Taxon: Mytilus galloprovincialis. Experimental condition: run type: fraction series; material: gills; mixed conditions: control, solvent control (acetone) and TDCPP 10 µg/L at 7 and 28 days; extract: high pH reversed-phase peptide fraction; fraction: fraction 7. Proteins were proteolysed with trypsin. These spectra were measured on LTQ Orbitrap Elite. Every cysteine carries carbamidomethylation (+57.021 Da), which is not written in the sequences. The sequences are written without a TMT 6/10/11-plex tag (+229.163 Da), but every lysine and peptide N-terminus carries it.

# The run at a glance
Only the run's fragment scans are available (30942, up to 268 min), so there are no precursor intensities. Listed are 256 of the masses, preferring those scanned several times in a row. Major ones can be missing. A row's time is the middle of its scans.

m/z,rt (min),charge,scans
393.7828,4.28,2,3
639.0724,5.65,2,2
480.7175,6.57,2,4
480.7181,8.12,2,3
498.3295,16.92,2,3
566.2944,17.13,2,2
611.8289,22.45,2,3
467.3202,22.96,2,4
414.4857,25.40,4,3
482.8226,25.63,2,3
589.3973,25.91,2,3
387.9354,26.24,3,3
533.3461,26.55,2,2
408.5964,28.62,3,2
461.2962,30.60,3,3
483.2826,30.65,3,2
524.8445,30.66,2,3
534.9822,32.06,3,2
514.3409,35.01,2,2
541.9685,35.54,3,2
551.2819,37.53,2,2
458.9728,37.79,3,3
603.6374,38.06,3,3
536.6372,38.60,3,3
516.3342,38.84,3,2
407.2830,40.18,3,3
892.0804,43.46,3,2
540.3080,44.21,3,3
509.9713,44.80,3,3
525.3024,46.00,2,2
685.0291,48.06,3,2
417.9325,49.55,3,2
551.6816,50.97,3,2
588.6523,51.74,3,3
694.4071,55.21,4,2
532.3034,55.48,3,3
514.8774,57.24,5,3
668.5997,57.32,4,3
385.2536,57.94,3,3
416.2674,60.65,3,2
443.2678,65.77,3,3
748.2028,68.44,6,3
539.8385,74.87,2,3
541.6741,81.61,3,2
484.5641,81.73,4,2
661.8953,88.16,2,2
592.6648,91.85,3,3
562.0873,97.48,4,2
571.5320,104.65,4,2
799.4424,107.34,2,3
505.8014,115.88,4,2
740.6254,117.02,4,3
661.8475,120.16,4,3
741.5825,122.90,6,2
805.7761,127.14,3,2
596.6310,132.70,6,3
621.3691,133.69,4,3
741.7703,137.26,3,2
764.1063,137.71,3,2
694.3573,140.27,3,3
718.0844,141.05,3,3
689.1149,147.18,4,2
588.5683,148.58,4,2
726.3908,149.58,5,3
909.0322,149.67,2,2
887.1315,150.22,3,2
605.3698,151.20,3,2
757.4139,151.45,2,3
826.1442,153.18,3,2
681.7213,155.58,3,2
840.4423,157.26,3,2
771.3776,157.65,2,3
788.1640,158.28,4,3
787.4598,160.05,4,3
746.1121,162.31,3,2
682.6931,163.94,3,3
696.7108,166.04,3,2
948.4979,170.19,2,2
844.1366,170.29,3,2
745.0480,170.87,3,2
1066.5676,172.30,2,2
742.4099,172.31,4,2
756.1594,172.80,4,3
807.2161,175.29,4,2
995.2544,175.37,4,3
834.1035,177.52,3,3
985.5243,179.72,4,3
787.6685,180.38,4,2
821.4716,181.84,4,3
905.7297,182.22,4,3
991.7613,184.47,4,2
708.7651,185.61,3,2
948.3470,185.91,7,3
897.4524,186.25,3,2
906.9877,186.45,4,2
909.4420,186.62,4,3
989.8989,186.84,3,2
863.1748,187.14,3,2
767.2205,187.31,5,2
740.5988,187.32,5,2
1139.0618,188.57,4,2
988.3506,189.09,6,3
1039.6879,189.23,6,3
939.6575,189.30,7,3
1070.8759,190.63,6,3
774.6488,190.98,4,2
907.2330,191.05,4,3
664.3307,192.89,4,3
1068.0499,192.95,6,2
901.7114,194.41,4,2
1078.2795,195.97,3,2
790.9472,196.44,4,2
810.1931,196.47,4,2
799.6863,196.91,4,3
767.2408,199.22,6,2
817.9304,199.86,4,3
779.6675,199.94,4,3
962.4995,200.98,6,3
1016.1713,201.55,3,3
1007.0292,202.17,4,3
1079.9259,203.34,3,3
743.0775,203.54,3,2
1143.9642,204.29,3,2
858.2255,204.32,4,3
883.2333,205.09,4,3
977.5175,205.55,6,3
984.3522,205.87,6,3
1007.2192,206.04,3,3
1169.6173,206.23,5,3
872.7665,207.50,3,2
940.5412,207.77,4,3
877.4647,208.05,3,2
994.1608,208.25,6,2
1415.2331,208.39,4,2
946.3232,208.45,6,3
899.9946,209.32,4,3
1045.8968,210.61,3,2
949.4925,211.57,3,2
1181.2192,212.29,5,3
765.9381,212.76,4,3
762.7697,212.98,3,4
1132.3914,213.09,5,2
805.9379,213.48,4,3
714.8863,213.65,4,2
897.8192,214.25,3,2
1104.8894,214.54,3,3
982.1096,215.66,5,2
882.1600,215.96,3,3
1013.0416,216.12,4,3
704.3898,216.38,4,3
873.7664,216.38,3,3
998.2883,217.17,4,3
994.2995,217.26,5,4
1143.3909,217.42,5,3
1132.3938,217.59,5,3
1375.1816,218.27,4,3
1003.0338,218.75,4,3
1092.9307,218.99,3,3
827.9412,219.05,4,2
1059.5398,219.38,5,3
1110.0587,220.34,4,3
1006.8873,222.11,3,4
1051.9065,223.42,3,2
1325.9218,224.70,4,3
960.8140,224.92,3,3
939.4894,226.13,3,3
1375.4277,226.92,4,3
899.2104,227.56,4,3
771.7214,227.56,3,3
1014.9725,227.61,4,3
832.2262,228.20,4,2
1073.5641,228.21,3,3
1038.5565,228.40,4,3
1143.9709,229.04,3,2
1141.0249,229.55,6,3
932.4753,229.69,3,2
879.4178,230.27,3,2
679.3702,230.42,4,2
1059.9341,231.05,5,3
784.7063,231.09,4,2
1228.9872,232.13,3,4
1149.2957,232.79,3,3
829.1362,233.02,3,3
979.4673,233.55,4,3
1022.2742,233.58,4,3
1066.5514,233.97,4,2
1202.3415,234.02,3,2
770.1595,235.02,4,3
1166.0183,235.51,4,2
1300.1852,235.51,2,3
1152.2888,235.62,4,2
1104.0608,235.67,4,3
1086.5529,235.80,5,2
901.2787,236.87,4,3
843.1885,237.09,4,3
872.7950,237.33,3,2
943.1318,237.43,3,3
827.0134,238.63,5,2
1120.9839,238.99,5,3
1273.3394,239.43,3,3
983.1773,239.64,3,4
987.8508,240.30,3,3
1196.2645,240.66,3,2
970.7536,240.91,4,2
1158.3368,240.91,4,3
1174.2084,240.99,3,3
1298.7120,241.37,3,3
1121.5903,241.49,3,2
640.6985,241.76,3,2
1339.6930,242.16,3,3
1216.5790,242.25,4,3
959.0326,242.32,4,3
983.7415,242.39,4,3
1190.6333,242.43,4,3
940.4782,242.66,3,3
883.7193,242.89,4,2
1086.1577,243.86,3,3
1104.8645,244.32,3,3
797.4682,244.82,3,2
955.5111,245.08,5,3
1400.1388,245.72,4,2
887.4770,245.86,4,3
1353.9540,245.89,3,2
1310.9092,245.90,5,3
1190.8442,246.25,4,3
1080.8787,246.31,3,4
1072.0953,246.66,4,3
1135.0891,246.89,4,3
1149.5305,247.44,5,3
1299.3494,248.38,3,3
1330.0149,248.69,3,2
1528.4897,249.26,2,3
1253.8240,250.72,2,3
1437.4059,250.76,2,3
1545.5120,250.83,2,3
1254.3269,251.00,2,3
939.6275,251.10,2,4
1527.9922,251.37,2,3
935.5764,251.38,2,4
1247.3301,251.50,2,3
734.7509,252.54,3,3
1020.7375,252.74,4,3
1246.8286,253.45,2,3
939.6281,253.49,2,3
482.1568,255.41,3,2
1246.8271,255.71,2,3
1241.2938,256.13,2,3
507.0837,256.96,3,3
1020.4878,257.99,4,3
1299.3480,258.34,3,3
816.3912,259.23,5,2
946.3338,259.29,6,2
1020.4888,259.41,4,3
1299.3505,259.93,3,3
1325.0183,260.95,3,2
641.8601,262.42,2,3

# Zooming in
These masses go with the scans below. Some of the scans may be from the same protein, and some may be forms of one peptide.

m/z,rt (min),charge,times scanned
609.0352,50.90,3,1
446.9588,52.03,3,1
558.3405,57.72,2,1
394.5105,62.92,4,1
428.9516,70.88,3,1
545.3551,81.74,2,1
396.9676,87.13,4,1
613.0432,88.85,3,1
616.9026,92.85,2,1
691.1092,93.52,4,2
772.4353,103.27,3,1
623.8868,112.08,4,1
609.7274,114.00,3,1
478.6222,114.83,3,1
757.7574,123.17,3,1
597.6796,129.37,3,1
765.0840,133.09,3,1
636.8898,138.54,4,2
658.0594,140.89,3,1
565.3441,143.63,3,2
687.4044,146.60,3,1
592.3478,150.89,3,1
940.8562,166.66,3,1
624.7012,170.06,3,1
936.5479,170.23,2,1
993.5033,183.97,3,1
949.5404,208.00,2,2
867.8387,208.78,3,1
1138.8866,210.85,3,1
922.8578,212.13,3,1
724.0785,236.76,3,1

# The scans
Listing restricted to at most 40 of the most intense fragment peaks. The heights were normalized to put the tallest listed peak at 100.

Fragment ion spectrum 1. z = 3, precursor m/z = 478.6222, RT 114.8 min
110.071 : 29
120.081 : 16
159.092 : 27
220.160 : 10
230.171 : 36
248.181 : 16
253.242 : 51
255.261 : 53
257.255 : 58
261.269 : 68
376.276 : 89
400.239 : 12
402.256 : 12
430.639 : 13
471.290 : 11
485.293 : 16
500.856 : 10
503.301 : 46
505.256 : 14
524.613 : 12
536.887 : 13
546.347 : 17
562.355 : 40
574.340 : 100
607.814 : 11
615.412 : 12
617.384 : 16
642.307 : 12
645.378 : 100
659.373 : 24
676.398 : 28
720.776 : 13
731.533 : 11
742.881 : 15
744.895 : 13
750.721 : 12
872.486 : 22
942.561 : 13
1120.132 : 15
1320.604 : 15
Proposed sequence: ATTAALNWK
Assignment confidence: high
Other possibilities: none
Fragment assignments:
376.276 → y_1
562.355 → y_2
676.398 → y_3
402.256 → b_2
503.301 → b_3
574.340 → b_4
645.378 → b_5
659.373 → y_3-NH3
485.293 → b_3-H2O
546.347 → a_4
617.384 → a_5
159.092 → immonium W
230.171 → intact tag

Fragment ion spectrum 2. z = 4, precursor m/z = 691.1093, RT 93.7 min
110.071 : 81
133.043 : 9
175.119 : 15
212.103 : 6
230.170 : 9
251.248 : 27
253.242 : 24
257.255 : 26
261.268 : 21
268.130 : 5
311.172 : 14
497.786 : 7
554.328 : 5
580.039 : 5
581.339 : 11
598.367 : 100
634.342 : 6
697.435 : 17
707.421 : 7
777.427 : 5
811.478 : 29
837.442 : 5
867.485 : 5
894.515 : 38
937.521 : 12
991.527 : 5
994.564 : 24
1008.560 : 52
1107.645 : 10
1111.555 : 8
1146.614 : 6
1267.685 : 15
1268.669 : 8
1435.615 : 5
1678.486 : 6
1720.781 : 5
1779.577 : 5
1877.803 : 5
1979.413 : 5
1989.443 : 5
Proposed sequence: KYEDICPSTHNM[+15.9949]NVPNVIR
Assignment confidence: fairly high
Other possibilities: none
Fragment assignments:
175.119 → y_1
598.367 → y_5
697.435 → y_6
811.478 → y_7
994.564 → b_4
497.786 → b_4++
1107.645 → b_5
554.328 → b_5++
1267.685 → b_6
634.342 → b_6++
581.339 → y_5-NH3
894.515 → y_8-CH4SO
1008.560 → y_9-CH4SO
212.103 → PN internal
311.172 → NVP internal
110.071 → immonium H
133.043 → immonium C(cam)
230.170 → intact tag

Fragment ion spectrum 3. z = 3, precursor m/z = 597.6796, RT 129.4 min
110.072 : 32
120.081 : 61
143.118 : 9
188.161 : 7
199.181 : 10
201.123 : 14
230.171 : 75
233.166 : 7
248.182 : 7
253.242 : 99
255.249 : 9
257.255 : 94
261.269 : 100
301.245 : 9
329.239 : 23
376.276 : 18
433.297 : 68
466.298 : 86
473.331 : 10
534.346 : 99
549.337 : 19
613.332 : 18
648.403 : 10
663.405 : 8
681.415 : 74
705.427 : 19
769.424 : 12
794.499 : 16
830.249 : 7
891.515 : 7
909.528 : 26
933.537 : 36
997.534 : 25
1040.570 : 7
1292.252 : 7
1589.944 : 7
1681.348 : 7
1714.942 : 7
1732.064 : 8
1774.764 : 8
Proposed sequence: VHM[+15.9949]VGIDIFTGK
Assignment confidence: high
Other possibilities: none
Fragment assignments:
376.276 → y_1
433.297 → y_2
534.346 → y_3
681.415 → y_4
794.499 → y_5
909.528 → y_6
329.239 → b_1
466.298 → b_2
613.332 → b_3
769.424 → b_5
997.534 → b_7
663.405 → y_4-H2O
891.515 → y_6-H2O
549.337 → b_3-CH4SO
648.403 → b_4-CH4SO
705.427 → b_5-CH4SO
933.537 → b_7-CH4SO
301.245 → a_1
110.072 → immonium H
120.081 → immonium F
230.171 → intact tag

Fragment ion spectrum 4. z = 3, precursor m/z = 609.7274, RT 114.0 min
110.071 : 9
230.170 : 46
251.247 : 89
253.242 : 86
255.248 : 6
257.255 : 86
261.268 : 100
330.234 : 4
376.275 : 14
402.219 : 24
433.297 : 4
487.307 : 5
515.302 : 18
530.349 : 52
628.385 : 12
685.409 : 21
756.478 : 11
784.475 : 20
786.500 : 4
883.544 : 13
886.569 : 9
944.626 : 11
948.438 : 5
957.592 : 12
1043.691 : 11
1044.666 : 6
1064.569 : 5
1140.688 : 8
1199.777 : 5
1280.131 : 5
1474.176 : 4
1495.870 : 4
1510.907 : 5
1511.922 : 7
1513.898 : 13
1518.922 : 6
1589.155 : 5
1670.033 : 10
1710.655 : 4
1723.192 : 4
Proposed sequence: GDIIGVVGKPGK
Assignment confidence: high
Other possibilities: none
Fragment assignments:
376.275 → y_1
433.297 → y_2
530.349 → y_3
944.626 → y_5
1043.691 → y_6
1199.777 → y_8
402.219 → b_2
515.302 → b_3
628.385 → b_4
685.409 → b_5
784.475 → b_6
883.544 → b_7
487.307 → a_3
756.478 → a_6
230.170 → intact tag

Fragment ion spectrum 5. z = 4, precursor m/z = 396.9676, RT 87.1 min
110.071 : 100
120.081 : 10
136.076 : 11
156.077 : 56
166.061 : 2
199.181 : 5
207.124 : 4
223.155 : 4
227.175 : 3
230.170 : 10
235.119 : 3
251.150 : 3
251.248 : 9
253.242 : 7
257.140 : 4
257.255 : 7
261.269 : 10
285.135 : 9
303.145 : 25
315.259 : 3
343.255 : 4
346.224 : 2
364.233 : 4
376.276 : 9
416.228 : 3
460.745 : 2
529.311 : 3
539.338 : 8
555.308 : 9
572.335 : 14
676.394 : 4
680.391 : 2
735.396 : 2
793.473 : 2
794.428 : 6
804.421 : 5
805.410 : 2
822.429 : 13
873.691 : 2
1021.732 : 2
Proposed sequence: RADYSPHLIFH
Assignment confidence: high
Other possibilities: none
Fragment assignments:
156.077 → y_1
303.145 → y_2
416.228 → y_3
529.311 → y_4
572.335 → b_3
735.396 → b_4
822.429 → b_5
285.135 → y_2-H2O
555.308 → b_3-NH3
804.421 → b_5-H2O
805.410 → b_5-NH3
199.181 → LI-CO internal
207.124 → PH-CO internal
223.155 → HL-CO internal
227.175 → LI internal
235.119 → PH internal
251.150 → HL internal
364.233 → HLI internal
110.071 → immonium H
120.081 → immonium F
136.076 → immonium Y
230.170 → intact tag

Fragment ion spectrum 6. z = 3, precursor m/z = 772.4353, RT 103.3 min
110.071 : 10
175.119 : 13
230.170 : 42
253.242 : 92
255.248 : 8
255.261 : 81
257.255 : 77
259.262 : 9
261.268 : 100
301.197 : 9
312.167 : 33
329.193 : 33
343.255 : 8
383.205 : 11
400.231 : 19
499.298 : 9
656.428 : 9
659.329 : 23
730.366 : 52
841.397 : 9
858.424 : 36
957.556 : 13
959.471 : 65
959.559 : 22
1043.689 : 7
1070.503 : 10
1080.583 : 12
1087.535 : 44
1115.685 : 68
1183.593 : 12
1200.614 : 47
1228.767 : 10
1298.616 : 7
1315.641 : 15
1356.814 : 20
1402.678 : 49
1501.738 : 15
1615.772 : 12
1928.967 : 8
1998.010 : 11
Proposed sequence: LKNVSDLQTQACVAPGR
Assignment confidence: high
Other possibilities: none
Fragment assignments:
175.119 → y_1
329.193 → y_3
400.231 → y_4
499.298 → y_5
659.329 → y_6
730.366 → y_7
858.424 → y_8
959.471 → y_9
1087.535 → y_10
1200.614 → y_11
1315.641 → y_12
1402.678 → y_13
1501.738 → y_14
1615.772 → y_15
343.255 → b_1
1115.685 → b_6
1228.767 → b_7
1356.814 → b_8
312.167 → y_3-NH3
383.205 → y_4-NH3
841.397 → y_8-NH3
1070.503 → y_10-NH3
1183.593 → y_11-NH3
1298.616 → y_12-NH3
230.170 → intact tag

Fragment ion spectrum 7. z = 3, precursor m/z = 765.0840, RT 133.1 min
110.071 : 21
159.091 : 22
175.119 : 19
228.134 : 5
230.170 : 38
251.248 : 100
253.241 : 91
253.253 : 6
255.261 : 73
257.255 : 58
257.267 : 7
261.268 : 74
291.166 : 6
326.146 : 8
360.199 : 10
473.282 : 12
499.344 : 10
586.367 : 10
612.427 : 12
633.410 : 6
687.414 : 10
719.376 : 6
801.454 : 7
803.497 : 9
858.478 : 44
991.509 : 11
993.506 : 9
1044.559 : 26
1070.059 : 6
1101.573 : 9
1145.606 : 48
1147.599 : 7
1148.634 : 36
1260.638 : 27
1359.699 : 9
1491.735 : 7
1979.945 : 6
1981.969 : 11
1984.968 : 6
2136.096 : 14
Proposed sequence: SKEMVDTWGNTIIGQR
Assignment confidence: high
Other possibilities: none
Fragment assignments:
175.119 → y_1
360.199 → y_3
473.282 → y_4
586.367 → y_5
687.414 → y_6
801.454 → y_7
858.478 → y_8
1044.559 → y_9
1145.606 → y_10
1260.638 → y_11
1359.699 → y_12
803.497 → b_3
1148.634 → b_6
159.091 → immonium W
230.170 → intact tag

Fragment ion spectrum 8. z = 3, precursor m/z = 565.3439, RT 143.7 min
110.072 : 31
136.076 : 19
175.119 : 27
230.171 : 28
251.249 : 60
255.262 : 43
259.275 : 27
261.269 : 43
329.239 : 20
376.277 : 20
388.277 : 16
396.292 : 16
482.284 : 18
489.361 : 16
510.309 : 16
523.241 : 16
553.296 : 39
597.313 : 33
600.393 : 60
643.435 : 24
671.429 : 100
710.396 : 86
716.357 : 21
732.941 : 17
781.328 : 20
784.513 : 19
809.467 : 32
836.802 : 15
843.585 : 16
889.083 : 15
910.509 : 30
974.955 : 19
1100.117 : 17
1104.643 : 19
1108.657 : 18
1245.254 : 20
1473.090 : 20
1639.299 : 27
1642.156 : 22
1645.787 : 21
Proposed sequence: VTLGALTVIDVHAR
Assignment confidence: high
Other possibilities: none
Fragment assignments:
175.119 → y_1
482.284 → y_4
597.313 → y_5
710.396 → y_6
809.467 → y_7
910.509 → y_8
329.239 → b_1
600.393 → b_4
671.429 → b_5
784.513 → b_6
643.435 → a_5
110.072 → immonium H
230.171 → intact tag

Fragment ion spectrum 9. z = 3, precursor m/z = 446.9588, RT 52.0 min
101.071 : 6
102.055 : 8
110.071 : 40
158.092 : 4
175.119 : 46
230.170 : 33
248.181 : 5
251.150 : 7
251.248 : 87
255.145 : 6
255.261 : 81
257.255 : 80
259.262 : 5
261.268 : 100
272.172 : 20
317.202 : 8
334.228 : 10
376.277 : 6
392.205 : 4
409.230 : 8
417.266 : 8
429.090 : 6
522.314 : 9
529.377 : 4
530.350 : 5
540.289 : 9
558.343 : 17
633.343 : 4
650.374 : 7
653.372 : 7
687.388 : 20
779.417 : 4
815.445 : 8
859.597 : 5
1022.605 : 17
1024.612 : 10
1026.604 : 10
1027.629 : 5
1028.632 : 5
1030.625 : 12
Proposed sequence: KVLHIDR
Assignment confidence: fairly high
Other possibilities: none
Fragment assignments:
175.119 → y_1
540.289 → y_4
653.372 → y_5
158.092 → y_1-NH3
110.071 → immonium H
230.170 → intact tag

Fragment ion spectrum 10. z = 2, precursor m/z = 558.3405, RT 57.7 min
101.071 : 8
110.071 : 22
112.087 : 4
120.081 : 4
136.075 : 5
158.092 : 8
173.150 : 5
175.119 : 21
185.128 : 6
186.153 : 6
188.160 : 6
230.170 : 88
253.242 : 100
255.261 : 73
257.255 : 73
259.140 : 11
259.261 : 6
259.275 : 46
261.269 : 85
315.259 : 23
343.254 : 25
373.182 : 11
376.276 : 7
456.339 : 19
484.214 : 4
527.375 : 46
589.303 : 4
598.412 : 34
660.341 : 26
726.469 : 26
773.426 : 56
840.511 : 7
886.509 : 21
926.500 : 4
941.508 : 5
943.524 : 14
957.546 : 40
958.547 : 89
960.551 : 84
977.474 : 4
Proposed sequence: IIAAQNTR
Assignment confidence: high
Other possibilities: none
Fragment assignments:
175.119 → y_1
589.303 → y_5
660.341 → y_6
773.426 → y_7
343.254 → b_1
456.339 → b_2
527.375 → b_3
598.412 → b_4
726.469 → b_5
840.511 → b_6
158.092 → y_1-NH3
259.140 → y_2-NH3
373.182 → y_3-NH3
315.259 → a_1
101.071 → immonium Q
112.087 → immonium R-NH3
230.170 → intact tag

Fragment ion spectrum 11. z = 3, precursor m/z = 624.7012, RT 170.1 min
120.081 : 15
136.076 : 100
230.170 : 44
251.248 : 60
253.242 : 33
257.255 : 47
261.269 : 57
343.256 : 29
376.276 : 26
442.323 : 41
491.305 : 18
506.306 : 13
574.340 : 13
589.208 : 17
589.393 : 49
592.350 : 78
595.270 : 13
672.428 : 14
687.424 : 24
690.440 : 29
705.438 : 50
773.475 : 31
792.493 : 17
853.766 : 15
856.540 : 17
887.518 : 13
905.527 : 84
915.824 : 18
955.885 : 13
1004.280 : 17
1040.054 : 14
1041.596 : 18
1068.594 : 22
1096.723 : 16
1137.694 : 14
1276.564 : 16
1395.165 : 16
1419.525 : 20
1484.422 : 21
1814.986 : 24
Proposed sequence: LVFTTNYVLTDK
Assignment confidence: high
Other possibilities: none
Fragment assignments:
376.276 → y_1
491.305 → y_2
592.350 → y_3
705.438 → y_4
343.256 → b_1
442.323 → b_2
589.393 → b_3
690.440 → b_4
905.527 → b_6
1068.594 → b_7
574.340 → y_3-H2O
687.424 → y_4-H2O
672.428 → b_4-H2O
773.475 → b_5-H2O
887.518 → b_6-H2O
120.081 → immonium F
136.076 → immonium Y
230.170 → intact tag

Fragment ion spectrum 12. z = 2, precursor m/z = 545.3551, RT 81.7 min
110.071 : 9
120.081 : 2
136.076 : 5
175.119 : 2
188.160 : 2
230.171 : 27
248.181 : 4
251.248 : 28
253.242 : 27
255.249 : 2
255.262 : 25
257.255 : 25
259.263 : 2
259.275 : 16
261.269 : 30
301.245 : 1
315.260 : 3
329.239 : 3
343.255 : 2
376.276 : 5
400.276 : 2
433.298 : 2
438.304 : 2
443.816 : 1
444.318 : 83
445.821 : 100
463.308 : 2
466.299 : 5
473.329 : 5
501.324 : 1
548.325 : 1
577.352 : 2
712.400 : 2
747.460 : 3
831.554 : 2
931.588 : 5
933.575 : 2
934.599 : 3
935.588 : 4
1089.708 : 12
Proposed sequence: LGIGGSK
Assignment confidence: medium
Other possibilities: none
Fragment assignments:
376.276 → y_1
463.308 → y_2
577.352 → y_4
747.460 → y_6
343.255 → b_1
400.276 → b_2
315.260 → a_1
1089.708 → parent
230.171 → intact tag

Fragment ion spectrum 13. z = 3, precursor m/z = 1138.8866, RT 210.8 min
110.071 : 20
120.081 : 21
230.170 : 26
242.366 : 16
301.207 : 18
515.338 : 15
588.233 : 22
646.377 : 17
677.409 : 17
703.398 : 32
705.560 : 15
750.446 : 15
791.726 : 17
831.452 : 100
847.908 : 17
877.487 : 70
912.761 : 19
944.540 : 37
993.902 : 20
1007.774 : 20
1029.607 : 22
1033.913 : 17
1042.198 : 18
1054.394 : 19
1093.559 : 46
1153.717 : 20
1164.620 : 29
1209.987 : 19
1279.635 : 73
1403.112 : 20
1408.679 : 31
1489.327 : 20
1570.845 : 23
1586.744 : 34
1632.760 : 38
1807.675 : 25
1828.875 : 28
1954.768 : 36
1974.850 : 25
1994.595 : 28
Proposed sequence: AITMGQLYGCFDPVSHEWTDGVLANTFR
Assignment confidence: fairly high
Other possibilities: none
Fragment assignments:
877.487 → y_8
1093.559 → y_10
1279.635 → y_11
1408.679 → y_12
1632.760 → y_14
1828.875 → y_16
301.207 → b_1
515.338 → b_3
646.377 → b_4
703.398 → b_5
831.452 → b_6
944.540 → b_7
1164.620 → b_9
1586.744 → b_12
110.071 → immonium H
120.081 → immonium F
230.170 → intact tag

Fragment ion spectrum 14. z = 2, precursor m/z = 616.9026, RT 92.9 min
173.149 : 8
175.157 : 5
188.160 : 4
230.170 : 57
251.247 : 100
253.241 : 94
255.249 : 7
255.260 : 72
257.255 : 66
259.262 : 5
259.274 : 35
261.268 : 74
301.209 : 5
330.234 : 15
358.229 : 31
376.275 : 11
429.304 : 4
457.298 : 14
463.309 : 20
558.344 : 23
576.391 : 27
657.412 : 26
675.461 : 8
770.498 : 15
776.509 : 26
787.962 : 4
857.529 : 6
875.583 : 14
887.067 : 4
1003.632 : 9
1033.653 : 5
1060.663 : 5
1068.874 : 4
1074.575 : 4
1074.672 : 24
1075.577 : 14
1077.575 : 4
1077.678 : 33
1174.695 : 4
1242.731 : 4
Proposed sequence: QVTVLSK
Assignment confidence: high
Other possibilities: none
Fragment assignments:
376.275 → y_1
463.309 → y_2
576.391 → y_3
675.461 → y_4
776.509 → y_5
875.583 → y_6
358.229 → b_1
457.298 → b_2
558.344 → b_3
657.412 → b_4
770.498 → b_5
857.529 → b_6
330.234 → a_1
429.304 → a_2
230.170 → intact tag

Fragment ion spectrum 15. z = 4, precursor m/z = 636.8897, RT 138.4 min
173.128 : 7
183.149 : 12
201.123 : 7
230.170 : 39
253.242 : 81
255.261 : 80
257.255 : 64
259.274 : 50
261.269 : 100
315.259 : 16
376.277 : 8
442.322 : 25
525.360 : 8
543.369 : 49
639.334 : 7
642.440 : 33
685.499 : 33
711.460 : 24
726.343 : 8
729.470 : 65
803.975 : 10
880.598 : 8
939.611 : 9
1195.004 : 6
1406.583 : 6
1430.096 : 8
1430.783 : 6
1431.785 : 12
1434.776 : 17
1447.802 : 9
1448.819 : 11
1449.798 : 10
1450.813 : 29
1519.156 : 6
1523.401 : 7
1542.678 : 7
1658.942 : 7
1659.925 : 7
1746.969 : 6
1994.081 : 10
Proposed sequence: LVTVSPIPIDREDFKK
Assignment confidence: fairly high
Other possibilities: none
Fragment assignments:
376.277 → y_1
880.598 → y_3
442.322 → b_2
543.369 → b_3
642.440 → b_4
729.470 → b_5
939.611 → b_7
525.360 → b_3-H2O
711.460 → b_5-H2O
315.259 → a_1
726.343 → PIDRED internal
230.170 → intact tag

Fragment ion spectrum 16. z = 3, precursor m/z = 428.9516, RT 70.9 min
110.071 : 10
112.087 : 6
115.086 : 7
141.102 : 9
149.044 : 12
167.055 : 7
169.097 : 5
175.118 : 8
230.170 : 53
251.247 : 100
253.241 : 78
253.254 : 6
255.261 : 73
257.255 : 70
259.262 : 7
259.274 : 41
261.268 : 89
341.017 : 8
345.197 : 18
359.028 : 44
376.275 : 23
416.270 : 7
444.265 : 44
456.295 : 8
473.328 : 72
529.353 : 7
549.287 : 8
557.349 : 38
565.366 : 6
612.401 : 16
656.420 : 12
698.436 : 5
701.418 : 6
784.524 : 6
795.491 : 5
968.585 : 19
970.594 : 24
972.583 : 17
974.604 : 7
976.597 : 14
Proposed sequence: DVLVRPK
Assignment confidence: fairly high
Other possibilities: none
Fragment assignments:
376.275 → y_1
473.328 → y_2
345.197 → b_1
444.265 → b_2
557.349 → b_3
656.420 → b_4
612.401 → y_3-NH3
795.491 → b_5-NH3
416.270 → a_2
529.353 → a_3
112.087 → immonium R-NH3
230.170 → intact tag

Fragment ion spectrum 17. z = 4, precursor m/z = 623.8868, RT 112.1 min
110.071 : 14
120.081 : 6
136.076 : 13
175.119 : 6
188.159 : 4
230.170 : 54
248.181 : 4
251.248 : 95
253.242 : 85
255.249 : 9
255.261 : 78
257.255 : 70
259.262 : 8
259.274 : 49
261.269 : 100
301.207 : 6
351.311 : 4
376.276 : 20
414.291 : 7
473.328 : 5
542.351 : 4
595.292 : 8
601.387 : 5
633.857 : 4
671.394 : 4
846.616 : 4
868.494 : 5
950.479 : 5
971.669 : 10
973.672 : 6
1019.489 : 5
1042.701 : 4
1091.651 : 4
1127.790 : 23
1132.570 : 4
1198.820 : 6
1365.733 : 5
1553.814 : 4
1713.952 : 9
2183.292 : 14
Proposed sequence: SYDKDNIAPAIIKK
Assignment confidence: fairly high
Other possibilities: none
Fragment assignments:
376.276 → y_1
846.616 → y_3
1127.790 → y_6
1198.820 → y_7
595.292 → b_3
1365.733 → b_8
136.076 → immonium Y
230.170 → intact tag

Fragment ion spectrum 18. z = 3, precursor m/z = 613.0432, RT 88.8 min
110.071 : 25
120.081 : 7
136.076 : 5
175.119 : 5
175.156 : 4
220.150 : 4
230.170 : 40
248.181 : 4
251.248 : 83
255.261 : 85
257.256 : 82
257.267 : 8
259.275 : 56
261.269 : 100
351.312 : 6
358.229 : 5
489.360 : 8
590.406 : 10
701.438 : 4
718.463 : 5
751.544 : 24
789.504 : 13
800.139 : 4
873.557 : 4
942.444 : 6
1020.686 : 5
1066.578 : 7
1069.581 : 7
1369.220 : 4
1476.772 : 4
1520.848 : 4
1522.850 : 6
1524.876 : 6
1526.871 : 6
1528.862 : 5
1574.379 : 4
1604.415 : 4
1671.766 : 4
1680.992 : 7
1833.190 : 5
Proposed sequence: EKNAFAQTIK
Assignment confidence: fairly high
Other possibilities: none
Fragment assignments:
489.360 → y_2
590.406 → y_3
718.463 → y_4
789.504 → y_5
701.438 → y_4-NH3
120.081 → immonium F
230.170 → intact tag

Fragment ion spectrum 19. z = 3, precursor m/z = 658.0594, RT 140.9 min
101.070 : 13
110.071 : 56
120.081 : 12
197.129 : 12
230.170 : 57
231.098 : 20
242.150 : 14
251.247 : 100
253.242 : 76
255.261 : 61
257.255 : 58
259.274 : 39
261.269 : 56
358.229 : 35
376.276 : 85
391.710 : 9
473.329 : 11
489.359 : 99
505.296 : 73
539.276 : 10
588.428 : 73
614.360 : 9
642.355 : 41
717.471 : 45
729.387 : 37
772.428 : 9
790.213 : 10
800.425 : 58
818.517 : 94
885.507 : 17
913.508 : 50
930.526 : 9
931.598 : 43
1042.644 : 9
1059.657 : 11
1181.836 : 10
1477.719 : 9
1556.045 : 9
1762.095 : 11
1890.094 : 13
Proposed sequence: QFHSALQLTEVLK
Assignment confidence: high
Other possibilities: none
Fragment assignments:
376.276 → y_1
489.359 → y_2
588.428 → y_3
717.471 → y_4
818.517 → y_5
931.598 → y_6
1059.657 → y_7
358.229 → b_1
505.296 → b_2
642.355 → b_3
729.387 → b_4
800.425 → b_5
913.508 → b_6
391.710 → b_5-H2O++
614.360 → a_3
772.428 → a_5
231.098 → TE internal
242.150 → LQ internal
101.070 → immonium Q
110.071 → immonium H
120.081 → immonium F
230.170 → intact tag

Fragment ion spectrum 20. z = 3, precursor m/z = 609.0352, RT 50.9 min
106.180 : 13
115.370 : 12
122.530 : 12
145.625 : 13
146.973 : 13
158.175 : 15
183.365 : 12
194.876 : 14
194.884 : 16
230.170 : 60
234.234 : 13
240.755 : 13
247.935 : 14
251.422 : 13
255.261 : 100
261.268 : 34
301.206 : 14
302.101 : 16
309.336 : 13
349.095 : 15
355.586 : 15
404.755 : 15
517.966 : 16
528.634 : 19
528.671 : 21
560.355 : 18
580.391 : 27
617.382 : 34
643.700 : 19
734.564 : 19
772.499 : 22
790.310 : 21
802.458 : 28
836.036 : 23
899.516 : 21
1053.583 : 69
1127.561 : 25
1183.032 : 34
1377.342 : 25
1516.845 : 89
Proposed sequence: AGGKPGPGQGPSK
Assignment confidence: high
Other possibilities: none
Fragment assignments:
560.355 → y_3
617.382 → y_4
802.458 → y_6
899.516 → y_7
1053.583 → y_9
301.206 → b_1
772.499 → b_4
230.170 → intact tag

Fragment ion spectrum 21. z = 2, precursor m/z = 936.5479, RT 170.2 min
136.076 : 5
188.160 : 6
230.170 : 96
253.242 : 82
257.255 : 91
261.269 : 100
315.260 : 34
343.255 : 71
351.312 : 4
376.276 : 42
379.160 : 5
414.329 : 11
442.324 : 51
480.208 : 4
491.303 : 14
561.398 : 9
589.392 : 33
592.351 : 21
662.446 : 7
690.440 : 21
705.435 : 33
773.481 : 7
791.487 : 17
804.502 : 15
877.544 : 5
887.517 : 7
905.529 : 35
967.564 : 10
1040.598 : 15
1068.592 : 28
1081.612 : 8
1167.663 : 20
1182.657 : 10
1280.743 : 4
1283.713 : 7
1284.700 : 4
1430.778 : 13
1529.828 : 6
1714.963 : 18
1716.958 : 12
Same neutral mass as scan 11, in a different charge state and at about the same time. The peaks in common include that scan's b_3, b_4, b_6, b_7, y_1, y_2, y_3 and y_4.
Proposed sequence: LVFTTNYVLTDK
Assignment confidence: high
Other possibilities: none
Fragment assignments:
376.276 → y_1
491.303 → y_2
592.351 → y_3
705.435 → y_4
804.502 → y_5
967.564 → y_6
1081.612 → y_7
1182.657 → y_8
1283.713 → y_9
1430.778 → y_10
343.255 → b_1
442.324 → b_2
589.392 → b_3
690.440 → b_4
791.487 → b_5
905.529 → b_6
1068.592 → b_7
1167.663 → b_8
1280.743 → b_9
773.481 → b_5-H2O
887.517 → b_6-H2O
315.260 → a_1
414.329 → a_2
561.398 → a_3
662.446 → a_4
1040.598 → a_7
379.160 → TNY internal
480.208 → TTNY internal
136.076 → immonium Y
230.170 → intact tag

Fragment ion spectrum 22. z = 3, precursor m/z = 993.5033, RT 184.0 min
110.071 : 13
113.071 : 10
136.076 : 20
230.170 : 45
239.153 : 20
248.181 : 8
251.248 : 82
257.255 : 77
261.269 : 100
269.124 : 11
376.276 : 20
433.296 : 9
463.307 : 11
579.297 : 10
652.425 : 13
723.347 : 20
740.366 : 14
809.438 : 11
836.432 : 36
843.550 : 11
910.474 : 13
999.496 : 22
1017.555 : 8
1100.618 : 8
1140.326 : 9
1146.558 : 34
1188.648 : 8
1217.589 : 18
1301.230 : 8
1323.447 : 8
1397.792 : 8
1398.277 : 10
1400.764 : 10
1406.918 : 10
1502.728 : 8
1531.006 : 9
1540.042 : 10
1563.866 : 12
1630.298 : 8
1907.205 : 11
Proposed sequence: FSDSGLYFAPADGPHSSFVDYIK
Assignment confidence: fairly high
Other possibilities: none
Fragment assignments:
376.276 → y_1
652.425 → y_3
1100.618 → y_7
579.297 → b_3
723.347 → b_5
836.432 → b_6
999.496 → b_7
1146.558 → b_8
1217.589 → b_9
110.071 → immonium H
136.076 → immonium Y
230.170 → intact tag

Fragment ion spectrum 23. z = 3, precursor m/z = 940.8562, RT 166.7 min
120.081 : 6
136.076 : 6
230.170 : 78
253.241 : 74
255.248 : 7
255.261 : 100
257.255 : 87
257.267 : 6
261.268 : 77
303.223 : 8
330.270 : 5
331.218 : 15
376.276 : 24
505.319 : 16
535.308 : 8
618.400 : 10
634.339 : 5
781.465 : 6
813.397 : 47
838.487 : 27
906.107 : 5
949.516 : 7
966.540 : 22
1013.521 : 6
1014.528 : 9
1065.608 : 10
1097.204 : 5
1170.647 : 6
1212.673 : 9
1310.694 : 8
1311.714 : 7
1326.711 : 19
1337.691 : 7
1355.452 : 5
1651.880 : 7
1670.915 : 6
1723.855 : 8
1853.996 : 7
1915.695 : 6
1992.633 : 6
Proposed sequence: TFGYDKPNINFVQGYIEK
Assignment confidence: high
Other possibilities: none
Fragment assignments:
376.276 → y_1
505.319 → y_2
618.400 → y_3
781.465 → y_4
838.487 → y_5
966.540 → y_6
1065.608 → y_7
1212.673 → y_8
1326.711 → y_9
331.218 → b_1
535.308 → b_3
813.397 → b_5
1170.647 → b_6
949.516 → y_6-NH3
303.223 → a_1
120.081 → immonium F
136.076 → immonium Y
230.170 → intact tag

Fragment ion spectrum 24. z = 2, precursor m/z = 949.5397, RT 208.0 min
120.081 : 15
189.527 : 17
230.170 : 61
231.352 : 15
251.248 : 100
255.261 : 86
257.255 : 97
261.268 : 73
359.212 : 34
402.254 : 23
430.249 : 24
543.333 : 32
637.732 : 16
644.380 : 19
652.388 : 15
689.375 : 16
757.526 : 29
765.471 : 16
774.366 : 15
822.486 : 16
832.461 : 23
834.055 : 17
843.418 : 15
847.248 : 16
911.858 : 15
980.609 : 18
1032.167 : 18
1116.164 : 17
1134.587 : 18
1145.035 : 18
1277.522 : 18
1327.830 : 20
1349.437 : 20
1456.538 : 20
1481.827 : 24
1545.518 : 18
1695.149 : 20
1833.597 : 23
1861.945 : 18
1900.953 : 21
Proposed sequence: EALTTSLMGLFEK
Assignment confidence: high
Other possibilities: none
Fragment assignments:
652.388 → y_3
765.471 → y_4
822.486 → y_5
359.212 → b_1
430.249 → b_2
543.333 → b_3
644.380 → b_4
832.461 → b_6
402.254 → a_2
120.081 → immonium F
230.170 → intact tag

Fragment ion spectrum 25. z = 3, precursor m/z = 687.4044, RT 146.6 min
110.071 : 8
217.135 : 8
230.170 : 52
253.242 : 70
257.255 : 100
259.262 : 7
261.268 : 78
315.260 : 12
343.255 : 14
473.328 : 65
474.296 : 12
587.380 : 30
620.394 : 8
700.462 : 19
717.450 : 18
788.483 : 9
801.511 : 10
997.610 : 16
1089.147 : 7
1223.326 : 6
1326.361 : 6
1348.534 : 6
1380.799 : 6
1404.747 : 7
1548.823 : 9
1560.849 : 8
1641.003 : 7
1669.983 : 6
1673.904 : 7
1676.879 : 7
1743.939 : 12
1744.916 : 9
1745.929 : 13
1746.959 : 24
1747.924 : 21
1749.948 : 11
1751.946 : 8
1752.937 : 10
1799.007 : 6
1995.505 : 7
Proposed sequence: LMLITGREEAPFPK
Assignment confidence: high
Other possibilities: none
Fragment assignments:
473.328 → y_2
620.394 → y_3
717.450 → y_4
788.483 → y_5
343.255 → b_1
474.296 → b_2
587.380 → b_3
700.462 → b_4
801.511 → b_5
997.610 → b_7-NH3
315.260 → a_1
230.170 → intact tag

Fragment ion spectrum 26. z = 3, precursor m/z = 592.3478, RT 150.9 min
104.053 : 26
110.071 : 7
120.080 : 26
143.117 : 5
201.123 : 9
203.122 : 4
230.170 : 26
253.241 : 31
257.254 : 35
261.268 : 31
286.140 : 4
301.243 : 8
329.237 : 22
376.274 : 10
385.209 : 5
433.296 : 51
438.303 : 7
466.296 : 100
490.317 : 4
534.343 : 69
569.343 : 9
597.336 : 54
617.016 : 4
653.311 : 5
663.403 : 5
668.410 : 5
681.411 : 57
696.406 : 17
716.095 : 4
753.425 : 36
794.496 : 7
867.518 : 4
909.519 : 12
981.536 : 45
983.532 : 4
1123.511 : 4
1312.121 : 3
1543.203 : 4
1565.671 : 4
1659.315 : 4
Against scan 3, the neutral mass is about 16.00 Da lighter. Shared peaks include that scan's b_1, b_2, y_1, y_2, y_3, y_4, y_5 and y_6. Moved by the same mass: scan 3's b_3 to 597.336, b_5 to 753.425, b_7 to 981.536.
Proposed sequence: VHMVGIDIFTGK
Assignment confidence: high
Other possibilities: none
Fragment assignments:
376.274 → y_1
433.296 → y_2
534.343 → y_3
681.411 → y_4
794.496 → y_5
909.519 → y_6
329.237 → b_1
466.296 → b_2
597.336 → b_3
696.406 → b_4
753.425 → b_5
981.536 → b_7
663.403 → y_4-H2O
301.243 → a_1
438.303 → a_2
569.343 → a_3
668.410 → a_4
286.140 → GID internal
385.209 → VGID internal
104.053 → immonium M
110.071 → immonium H
120.080 → immonium F
230.170 → intact tag

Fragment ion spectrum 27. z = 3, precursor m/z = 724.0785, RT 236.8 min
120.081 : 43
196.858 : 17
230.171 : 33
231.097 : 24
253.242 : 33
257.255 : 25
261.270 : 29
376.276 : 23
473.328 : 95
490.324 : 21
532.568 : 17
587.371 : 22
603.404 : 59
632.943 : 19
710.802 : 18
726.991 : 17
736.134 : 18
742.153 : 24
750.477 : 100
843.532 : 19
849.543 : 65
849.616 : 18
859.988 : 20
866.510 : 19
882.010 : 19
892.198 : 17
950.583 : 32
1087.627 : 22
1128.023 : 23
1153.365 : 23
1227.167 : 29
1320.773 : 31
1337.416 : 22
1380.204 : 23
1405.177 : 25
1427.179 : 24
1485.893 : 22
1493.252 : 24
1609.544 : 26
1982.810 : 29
Proposed sequence: FLIFVTEFDLENPK
Assignment confidence: high
Other possibilities: none
Fragment assignments:
376.276 → y_1
473.328 → y_2
587.371 → y_3
490.324 → b_2
603.404 → b_3
750.477 → b_4
849.543 → b_5
950.583 → b_6
120.081 → immonium F
230.171 → intact tag

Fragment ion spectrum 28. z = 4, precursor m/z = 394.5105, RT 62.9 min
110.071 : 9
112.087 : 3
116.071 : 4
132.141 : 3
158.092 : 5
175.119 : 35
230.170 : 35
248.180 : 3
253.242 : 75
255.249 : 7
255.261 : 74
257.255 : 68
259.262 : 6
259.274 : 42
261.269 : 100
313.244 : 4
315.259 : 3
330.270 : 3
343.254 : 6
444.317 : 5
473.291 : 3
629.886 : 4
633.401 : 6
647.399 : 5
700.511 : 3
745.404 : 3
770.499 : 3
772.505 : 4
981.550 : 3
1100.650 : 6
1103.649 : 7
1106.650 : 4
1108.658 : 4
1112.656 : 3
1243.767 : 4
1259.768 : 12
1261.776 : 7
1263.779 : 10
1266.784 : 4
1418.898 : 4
Proposed sequence: LKIDKDR
Assignment confidence: fairly high
Other possibilities: none
Fragment assignments:
175.119 → y_1
647.399 → y_3
343.254 → b_1
700.511 → b_2
158.092 → y_1-NH3
745.404 → y_4-NH3
315.259 → a_1
112.087 → immonium R-NH3
230.170 → intact tag

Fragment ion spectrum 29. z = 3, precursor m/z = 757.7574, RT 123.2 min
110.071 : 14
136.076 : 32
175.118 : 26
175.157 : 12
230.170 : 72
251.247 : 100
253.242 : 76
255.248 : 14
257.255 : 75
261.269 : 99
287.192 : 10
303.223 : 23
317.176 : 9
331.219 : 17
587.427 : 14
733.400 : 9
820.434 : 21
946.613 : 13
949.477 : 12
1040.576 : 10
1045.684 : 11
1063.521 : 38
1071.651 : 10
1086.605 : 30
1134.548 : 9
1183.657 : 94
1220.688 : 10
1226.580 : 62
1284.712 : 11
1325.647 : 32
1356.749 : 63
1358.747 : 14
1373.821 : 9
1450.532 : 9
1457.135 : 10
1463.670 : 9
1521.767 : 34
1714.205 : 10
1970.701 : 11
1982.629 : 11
Proposed sequence: KYPVVYNESMNTVLR
Assignment confidence: high
Other possibilities: none
Fragment assignments:
175.118 → y_1
733.400 → y_6
820.434 → y_7
949.477 → y_8
1063.521 → y_9
1226.580 → y_10
1325.647 → y_11
1521.767 → y_13
587.427 → b_1
946.613 → b_4
1045.684 → b_5
136.076 → immonium Y
230.170 → intact tag

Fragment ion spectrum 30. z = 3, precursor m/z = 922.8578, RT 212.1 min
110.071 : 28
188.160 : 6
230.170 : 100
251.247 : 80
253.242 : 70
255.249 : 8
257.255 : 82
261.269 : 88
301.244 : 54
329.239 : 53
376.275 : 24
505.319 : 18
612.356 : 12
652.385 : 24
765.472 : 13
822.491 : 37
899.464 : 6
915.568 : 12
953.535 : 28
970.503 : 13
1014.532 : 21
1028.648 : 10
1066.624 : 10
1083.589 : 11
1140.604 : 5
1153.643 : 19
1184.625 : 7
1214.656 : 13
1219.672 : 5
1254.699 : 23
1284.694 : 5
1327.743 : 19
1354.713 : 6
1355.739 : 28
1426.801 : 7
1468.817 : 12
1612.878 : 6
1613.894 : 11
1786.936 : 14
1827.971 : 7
Compared with scan 24, this peptide measures about 868.49 Da heavier. Shared peaks include scan 24's y_3, y_4 and y_5.
Proposed sequence: VPADEKEALTTSLMGLFEK
Assignment confidence: high
Other possibilities: none
Fragment assignments:
376.275 → y_1
505.319 → y_2
652.385 → y_3
765.472 → y_4
822.491 → y_5
953.535 → y_6
1066.624 → y_7
1153.643 → y_8
1254.699 → y_9
1355.739 → y_10
1468.817 → y_11
1219.672 → y_18++
329.239 → b_1
612.356 → b_4
1613.894 → b_11
301.244 → a_1
899.464 → PADEKE internal
230.170 → intact tag

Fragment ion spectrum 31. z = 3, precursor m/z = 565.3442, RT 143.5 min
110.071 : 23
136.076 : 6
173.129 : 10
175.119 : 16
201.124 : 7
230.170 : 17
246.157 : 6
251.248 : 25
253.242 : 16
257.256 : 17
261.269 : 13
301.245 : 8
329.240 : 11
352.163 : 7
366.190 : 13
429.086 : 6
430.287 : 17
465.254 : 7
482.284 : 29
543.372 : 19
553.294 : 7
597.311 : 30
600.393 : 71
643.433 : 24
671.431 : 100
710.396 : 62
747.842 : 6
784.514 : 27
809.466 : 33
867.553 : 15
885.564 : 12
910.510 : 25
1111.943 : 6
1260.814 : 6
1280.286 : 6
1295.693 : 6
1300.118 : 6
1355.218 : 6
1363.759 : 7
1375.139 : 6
The same precursor as scan 8 and at about the same time. Recurring here: that scan's b_5, b_6, y_1, y_4, y_5, y_6, y_7 and y_8.
Proposed sequence: VTLGALTVIDVHAR
Assignment confidence: high
Other possibilities: none
Fragment assignments:
175.119 → y_1
246.157 → y_2
482.284 → y_4
597.311 → y_5
710.396 → y_6
809.466 → y_7
910.510 → y_8
329.240 → b_1
430.287 → b_2
543.372 → b_3
600.393 → b_4
671.431 → b_5
784.514 → b_6
885.564 → b_7
366.190 → y_3-NH3
465.254 → y_4-NH3
867.553 → b_7-H2O
301.245 → a_1
643.433 → a_5
173.129 → TV-CO internal
201.124 → TV internal
352.163 → DVH internal
110.071 → immonium H
230.170 → intact tag

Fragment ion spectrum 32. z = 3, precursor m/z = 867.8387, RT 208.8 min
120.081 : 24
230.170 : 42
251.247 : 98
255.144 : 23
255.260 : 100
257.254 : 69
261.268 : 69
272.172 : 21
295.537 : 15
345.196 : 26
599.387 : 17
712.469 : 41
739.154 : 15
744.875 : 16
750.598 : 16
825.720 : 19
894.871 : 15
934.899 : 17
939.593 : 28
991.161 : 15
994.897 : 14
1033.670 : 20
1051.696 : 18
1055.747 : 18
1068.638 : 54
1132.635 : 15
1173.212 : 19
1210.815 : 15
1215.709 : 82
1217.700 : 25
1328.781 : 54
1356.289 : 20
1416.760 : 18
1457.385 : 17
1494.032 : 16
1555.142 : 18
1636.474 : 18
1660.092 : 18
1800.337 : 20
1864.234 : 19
Proposed sequence: DNKETNLLFENILLTLPR
Assignment confidence: fairly high
Other possibilities: none
Fragment assignments:
272.172 → y_2
599.387 → y_5
712.469 → y_6
939.593 → y_8
1068.638 → y_9
1215.709 → y_10
1328.781 → y_11
345.196 → b_1
255.144 → y_2-NH3
120.081 → immonium F
230.170 → intact tag

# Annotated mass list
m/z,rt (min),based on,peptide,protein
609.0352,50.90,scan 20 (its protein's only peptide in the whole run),AGGKPGPGQGPSK,Uncharacterized protein (A0A8B6GZE3) (rests on one peptide)
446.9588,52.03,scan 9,KVLHIDR,Rab GDP dissociation inhibitor (A0A8B6BG90)
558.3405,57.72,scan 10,IIAAQNTR,Trichohyalin-plectin-homology domain-containing protein (A0A8B6CA14)
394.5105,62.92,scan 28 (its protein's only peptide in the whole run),LKIDKDR,Uncharacterized protein (A0A8B6C749) (rests on one peptide)
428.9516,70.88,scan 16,DVLVRPK,GMP reductase (A0A8B6FDS0)
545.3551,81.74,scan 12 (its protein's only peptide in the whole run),LGIGGSK (uncertain),"Inositol 1,4,5-trisphosphate receptor (A0A8B6G2E7), if the peptide is right (rests on one peptide)"
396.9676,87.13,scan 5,RADYSPHLIFH,2-amino-3-carboxymuconate-6-semialdehyde decarboxylase (A0A8B6CKV7)
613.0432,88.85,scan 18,EKNAFAQTIK,Heat shock 70 kDa protein (A0A8B6ET28)
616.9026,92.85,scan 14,QVTVLSK,Trichohyalin-plectin-homology domain-containing protein (A0A8B6CA14)
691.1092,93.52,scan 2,KYEDICPSTHNM[+15.9949]NVPNVIR,Translation initiation factor 5A (A0A8B6BUC5)
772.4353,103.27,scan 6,LKNVSDLQTQACVAPGR,Arsenite methyltransferase (A0A8B6F131)
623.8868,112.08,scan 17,SYDKDNIAPAIIKK,Dynein axonemal heavy chain 7 (A0A8B6GAC6)
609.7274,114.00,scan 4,GDIIGVVGKPGK,Lysine--tRNA ligase (A0A8B6BYC8)
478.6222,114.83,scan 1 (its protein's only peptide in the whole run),ATTAALNWK,Sulfotransferase domain-containing protein (A0A8B6GB56) (rests on one peptide)
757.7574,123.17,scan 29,KYPVVYNESMNTVLR,Dynein axonemal heavy chain 7 (A0A8B6GAC6)
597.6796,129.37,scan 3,VHM[+15.9949]VGIDIFTGK,Translation initiation factor 5A (A0A8B6BUC5)
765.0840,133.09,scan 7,SKEMVDTWGNTIIGQR,Trichohyalin-plectin-homology domain-containing protein (A0A8B6CA14)
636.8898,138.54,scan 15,LVTVSPIPIDREDFKK,Arsenite methyltransferase (A0A8B6F131)
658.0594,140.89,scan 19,QFHSALQLTEVLK,Trichohyalin-plectin-homology domain-containing protein (A0A8B6CA14)
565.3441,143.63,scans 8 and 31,VTLGALTVIDVHAR,Dynein axonemal heavy chain 7 (A0A8B6GAC6)
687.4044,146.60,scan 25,LMLITGREEAPFPK,Uncharacterized protein (A0A8B6DK78)
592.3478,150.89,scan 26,VHMVGIDIFTGK,Translation initiation factor 5A (A0A8B6BUC5)
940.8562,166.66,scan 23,TFGYDKPNINFVQGYIEK,Arsenite methyltransferase (A0A8B6F131)
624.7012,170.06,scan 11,LVFTTNYVLTDK,Uncharacterized protein (A0A8B6DK78)
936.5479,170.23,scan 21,LVFTTNYVLTDK,Uncharacterized protein (A0A8B6DK78)
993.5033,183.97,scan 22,FSDSGLYFAPADGPHSSFVDYIK,Dynein axonemal heavy chain 7 (A0A8B6GAC6)
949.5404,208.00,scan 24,EALTTSLMGLFEK,Rab GDP dissociation inhibitor (A0A8B6BG90)
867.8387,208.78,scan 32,DNKETNLLFENILLTLPR,Dynein axonemal heavy chain 7 (A0A8B6GAC6)
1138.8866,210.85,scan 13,AITMGQLYGCFDPVSHEWTDGVLANTFR,Dynein axonemal heavy chain 7 (A0A8B6GAC6)
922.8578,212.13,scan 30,VPADEKEALTTSLMGLFEK,Rab GDP dissociation inhibitor (A0A8B6BG90)
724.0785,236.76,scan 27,FLIFVTEFDLENPK,Rab GDP dissociation inhibitor (A0A8B6BG90)

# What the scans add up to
- Scans 2, 3 and 26: 2 peptides of Translation initiation factor 5A (MGAL_10B070807, A0A8B6BUC5). These scans cover residues 59-89 of its 324 residues.
- Scans 6, 15 and 23: 3 peptides of Arsenite methyltransferase (MGAL_10B025177, A0A8B6F131). These scans cover residues 22-38, 122-139 and 231-246 of its 364 residues.
- Scans 7, 10, 14 and 19: 4 peptides of Trichohyalin-plectin-homology domain-containing protein (MGAL_10B032297, A0A8B6CA14). These scans cover residues 37-43, 77-92, 145-157 and 203-210 of its 552 residues.
- Scans 8, 13, 17, 22, 29, 31 and 32: 6 peptides of Dynein axonemal heavy chain 7 (MGAL_10B059751, A0A8B6GAC6). These scans cover residues 536-549, 950-977, 2049-2062, 2973-2995, 3017-3034 and 3070-3084 of its 3324 residues.
- Scans 9, 24, 27 and 30: 4 peptides of Rab GDP dissociation inhibitor (MGAL_10B006587, A0A8B6BG90). These scans cover residues 29-35, 118-136 and 142-155 of its 440 residues.
- Scans 11, 21 and 25: 2 peptides of Uncharacterized protein (MGAL_10B005571, A0A8B6DK78). These scans cover residues 343-356 and 460-471 of its 724 residues.